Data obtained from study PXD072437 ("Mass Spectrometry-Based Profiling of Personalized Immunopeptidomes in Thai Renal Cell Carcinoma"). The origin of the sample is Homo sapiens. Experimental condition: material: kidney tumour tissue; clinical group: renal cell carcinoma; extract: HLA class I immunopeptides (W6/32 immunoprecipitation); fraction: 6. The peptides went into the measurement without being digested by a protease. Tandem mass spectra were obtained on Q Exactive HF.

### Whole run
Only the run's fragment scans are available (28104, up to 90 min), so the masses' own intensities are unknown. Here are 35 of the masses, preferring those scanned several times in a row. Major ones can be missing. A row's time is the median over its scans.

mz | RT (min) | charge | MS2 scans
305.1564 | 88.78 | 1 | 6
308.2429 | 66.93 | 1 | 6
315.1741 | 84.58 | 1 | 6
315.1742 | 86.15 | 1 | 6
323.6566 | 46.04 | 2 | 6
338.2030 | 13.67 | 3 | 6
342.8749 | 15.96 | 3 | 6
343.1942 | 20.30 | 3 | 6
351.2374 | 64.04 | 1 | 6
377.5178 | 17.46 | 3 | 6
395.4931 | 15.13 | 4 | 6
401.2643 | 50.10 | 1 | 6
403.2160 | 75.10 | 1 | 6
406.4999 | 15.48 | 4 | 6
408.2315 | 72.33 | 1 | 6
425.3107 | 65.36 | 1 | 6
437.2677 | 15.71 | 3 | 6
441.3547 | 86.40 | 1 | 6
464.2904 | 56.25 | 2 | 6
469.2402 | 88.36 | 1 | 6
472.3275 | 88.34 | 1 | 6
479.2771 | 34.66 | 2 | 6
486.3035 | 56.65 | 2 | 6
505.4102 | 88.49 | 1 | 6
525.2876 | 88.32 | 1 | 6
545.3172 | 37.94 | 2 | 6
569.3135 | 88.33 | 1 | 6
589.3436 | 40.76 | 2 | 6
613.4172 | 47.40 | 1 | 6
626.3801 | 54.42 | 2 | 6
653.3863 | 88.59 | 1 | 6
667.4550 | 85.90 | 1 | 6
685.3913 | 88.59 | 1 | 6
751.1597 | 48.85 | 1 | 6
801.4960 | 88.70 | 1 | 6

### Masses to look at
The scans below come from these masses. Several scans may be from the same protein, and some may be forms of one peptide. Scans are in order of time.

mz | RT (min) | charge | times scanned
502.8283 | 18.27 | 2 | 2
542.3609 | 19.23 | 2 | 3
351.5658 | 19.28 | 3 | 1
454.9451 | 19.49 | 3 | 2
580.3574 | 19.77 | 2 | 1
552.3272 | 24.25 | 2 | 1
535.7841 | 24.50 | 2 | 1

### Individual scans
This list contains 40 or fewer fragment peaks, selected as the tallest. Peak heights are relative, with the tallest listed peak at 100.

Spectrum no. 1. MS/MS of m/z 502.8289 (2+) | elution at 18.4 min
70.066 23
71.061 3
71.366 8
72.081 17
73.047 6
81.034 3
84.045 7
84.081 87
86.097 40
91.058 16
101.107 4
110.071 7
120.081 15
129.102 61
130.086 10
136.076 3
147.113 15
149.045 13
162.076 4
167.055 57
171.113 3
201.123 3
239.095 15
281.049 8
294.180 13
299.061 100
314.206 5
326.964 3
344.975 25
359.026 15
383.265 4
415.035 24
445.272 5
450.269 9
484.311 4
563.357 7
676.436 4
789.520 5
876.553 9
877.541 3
Suggested sequence: KSLLIGVFK
How sure: 99%
Protein: Chromodomain-helicase-DNA-binding protein 6 (CHD6, Q8TD26) (or a close relative)
Peak labels:
72.081  immonium V
84.081  immonium K-NH3
86.097  immonium L/I
101.107  a1
120.081  immonium F
129.102  y1-H2O
130.086  y1-NH3
147.113  y1
294.180  y2
314.206  SLL internal
383.265  LIGV internal
450.269  y4
563.357  y5
676.436  y6
789.520  y7
876.553  y8

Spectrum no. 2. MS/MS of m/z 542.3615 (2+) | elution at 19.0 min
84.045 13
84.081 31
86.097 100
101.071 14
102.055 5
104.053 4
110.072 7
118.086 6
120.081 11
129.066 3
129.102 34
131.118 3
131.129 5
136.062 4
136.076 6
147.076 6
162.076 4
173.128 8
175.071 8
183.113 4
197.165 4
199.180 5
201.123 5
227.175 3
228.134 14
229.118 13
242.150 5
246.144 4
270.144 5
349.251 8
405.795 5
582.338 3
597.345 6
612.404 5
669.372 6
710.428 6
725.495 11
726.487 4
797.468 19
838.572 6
Suggested sequence: KLKEILLQV
How sure: 98%
Protein: Myosin-11 (MYH11, P35749)
Peak labels:
84.045  immonium E-H2O
84.081  immonium K-NH3
86.097  immonium L/I
101.071  immonium Q
102.055  immonium E
118.086  y1
228.134  y2-H2O
229.118  y2-NH3
246.144  y2
612.404  b5
725.495  b6
838.572  b7

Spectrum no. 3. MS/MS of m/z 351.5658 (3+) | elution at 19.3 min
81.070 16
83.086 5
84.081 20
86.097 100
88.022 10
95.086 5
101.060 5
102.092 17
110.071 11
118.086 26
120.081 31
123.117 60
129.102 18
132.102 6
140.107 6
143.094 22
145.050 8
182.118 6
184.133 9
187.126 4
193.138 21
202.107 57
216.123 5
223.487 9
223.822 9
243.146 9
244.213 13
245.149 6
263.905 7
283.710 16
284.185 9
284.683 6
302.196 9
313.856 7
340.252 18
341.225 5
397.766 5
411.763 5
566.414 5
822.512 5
Suggested sequence: RVKPIIDLV
How sure: 80%
Protein: Nucleoporin NUP188 (NUP188, Q5SRE5), if the peptide is right
Peak labels:
84.081  immonium K-NH3
86.097  immonium L/I
118.086  y1
120.081  b2-NH3++
411.763  b7++
822.512  b7

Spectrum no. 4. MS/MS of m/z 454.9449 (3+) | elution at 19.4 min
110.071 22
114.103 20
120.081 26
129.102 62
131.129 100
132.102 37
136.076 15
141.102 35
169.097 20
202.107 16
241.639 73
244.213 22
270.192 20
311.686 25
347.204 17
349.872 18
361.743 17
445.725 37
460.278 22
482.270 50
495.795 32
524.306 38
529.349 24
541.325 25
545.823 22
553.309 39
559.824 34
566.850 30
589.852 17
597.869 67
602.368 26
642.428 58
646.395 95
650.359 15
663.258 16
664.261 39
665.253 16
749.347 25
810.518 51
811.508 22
Suggested sequence: APLRDPALRQLL
How sure: 99%
Protein: Progranulin (GRN, P28799)
Peak labels:
132.102  y1
141.102  a2
169.097  b2
482.270  PLRD internal
495.795  b9++
529.349  y4
541.325  y9++
553.309  b5
559.824  b10++
597.869  y10++
642.428  y5
646.395  y11++
650.359  b6
810.518  y7

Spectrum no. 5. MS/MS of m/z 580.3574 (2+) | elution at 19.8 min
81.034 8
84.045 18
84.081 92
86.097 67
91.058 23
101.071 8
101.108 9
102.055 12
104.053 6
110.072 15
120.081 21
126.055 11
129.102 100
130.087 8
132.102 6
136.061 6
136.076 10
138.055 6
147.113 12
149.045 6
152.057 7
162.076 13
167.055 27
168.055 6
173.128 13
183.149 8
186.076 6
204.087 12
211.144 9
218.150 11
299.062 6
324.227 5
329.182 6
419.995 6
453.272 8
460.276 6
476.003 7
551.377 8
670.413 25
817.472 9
Suggested sequence: KTLFPLIEAK
How sure: 99%
Protein: X-ray repair cross-complementing protein 5 (XRCC5, P13010)
Peak labels:
84.045  immonium E-H2O
84.081  immonium K-NH3
86.097  immonium L/I
101.108  a1
102.055  immonium E
120.081  immonium F
129.102  y1-H2O
130.087  y1-NH3
147.113  y1
218.150  y2
324.227  PLI internal
329.182  y3-H2O
453.272  PLIE internal
460.276  y4
670.413  y6

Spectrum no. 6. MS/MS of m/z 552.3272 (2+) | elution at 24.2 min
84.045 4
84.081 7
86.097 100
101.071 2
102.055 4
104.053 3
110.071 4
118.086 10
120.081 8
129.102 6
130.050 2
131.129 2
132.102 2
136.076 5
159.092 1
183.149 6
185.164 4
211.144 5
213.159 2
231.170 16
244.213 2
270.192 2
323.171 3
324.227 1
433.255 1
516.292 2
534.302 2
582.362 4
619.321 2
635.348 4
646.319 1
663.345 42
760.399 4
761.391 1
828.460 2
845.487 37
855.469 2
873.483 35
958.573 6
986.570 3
Suggested sequence: RLYTEPLLV
How sure: 99%
Protein: GPI-anchor transamidase component PIGT (PIGT, Q969N2)
Peak labels:
84.045  immonium E-H2O
86.097  immonium L/I
102.055  immonium E
118.086  y1
136.076  immonium Y
183.149  PL-CO internal
211.144  PL internal
213.159  y2-H2O
231.170  y2
270.192  b2
323.171  b5-H2O++
324.227  PLL internal
433.255  b3
516.292  b4-H2O
534.302  b4
635.348  a5
646.319  b5-NH3
663.345  b5
760.399  b6
845.487  a7
855.469  b7-H2O
873.483  b7
958.573  a8
986.570  b8

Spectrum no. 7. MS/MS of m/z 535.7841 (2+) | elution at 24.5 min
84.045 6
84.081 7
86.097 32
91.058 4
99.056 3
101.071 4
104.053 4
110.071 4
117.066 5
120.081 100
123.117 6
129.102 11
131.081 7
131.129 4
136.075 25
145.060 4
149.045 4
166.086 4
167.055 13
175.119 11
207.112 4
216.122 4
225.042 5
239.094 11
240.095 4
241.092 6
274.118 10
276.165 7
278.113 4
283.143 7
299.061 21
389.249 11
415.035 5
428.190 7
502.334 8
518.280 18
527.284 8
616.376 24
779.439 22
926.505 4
Suggested sequence: GSFYNLLTR
How sure: 99%
Protein: GPI-anchor transamidase component PIGT (PIGT, Q969N2)
Peak labels:
86.097  immonium L/I
117.066  a2
120.081  immonium F
136.075  immonium Y
145.060  b2
175.119  y1
274.118  b3-H2O
276.165  y2
278.113  YN internal
389.249  y3
502.334  y4
616.376  y5
779.439  y6
926.505  y7

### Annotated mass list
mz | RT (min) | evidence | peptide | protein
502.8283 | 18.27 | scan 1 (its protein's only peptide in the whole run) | KSLLIGVFK | CHD6 (or a close relative) (rests on one peptide)
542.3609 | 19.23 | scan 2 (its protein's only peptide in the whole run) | KLKEILLQV | MYH11 (rests on one peptide)
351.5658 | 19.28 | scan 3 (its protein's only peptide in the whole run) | RVKPIIDLV (uncertain) | NUP188, if the peptide is right (rests on one peptide)
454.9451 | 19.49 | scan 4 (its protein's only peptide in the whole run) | APLRDPALRQLL | GRN (rests on one peptide)
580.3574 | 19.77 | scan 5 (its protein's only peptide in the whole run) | KTLFPLIEAK | XRCC5 (rests on one peptide)
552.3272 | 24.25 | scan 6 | RLYTEPLLV | PIGT
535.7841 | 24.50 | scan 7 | GSFYNLLTR | PIGT

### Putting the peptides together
- Scans 6 and 7: 2 peptides of GPI-anchor transamidase component PIGT (PIGT, Q969N2). These scans cover residues 507-515 and 541-549 of its 578 residues.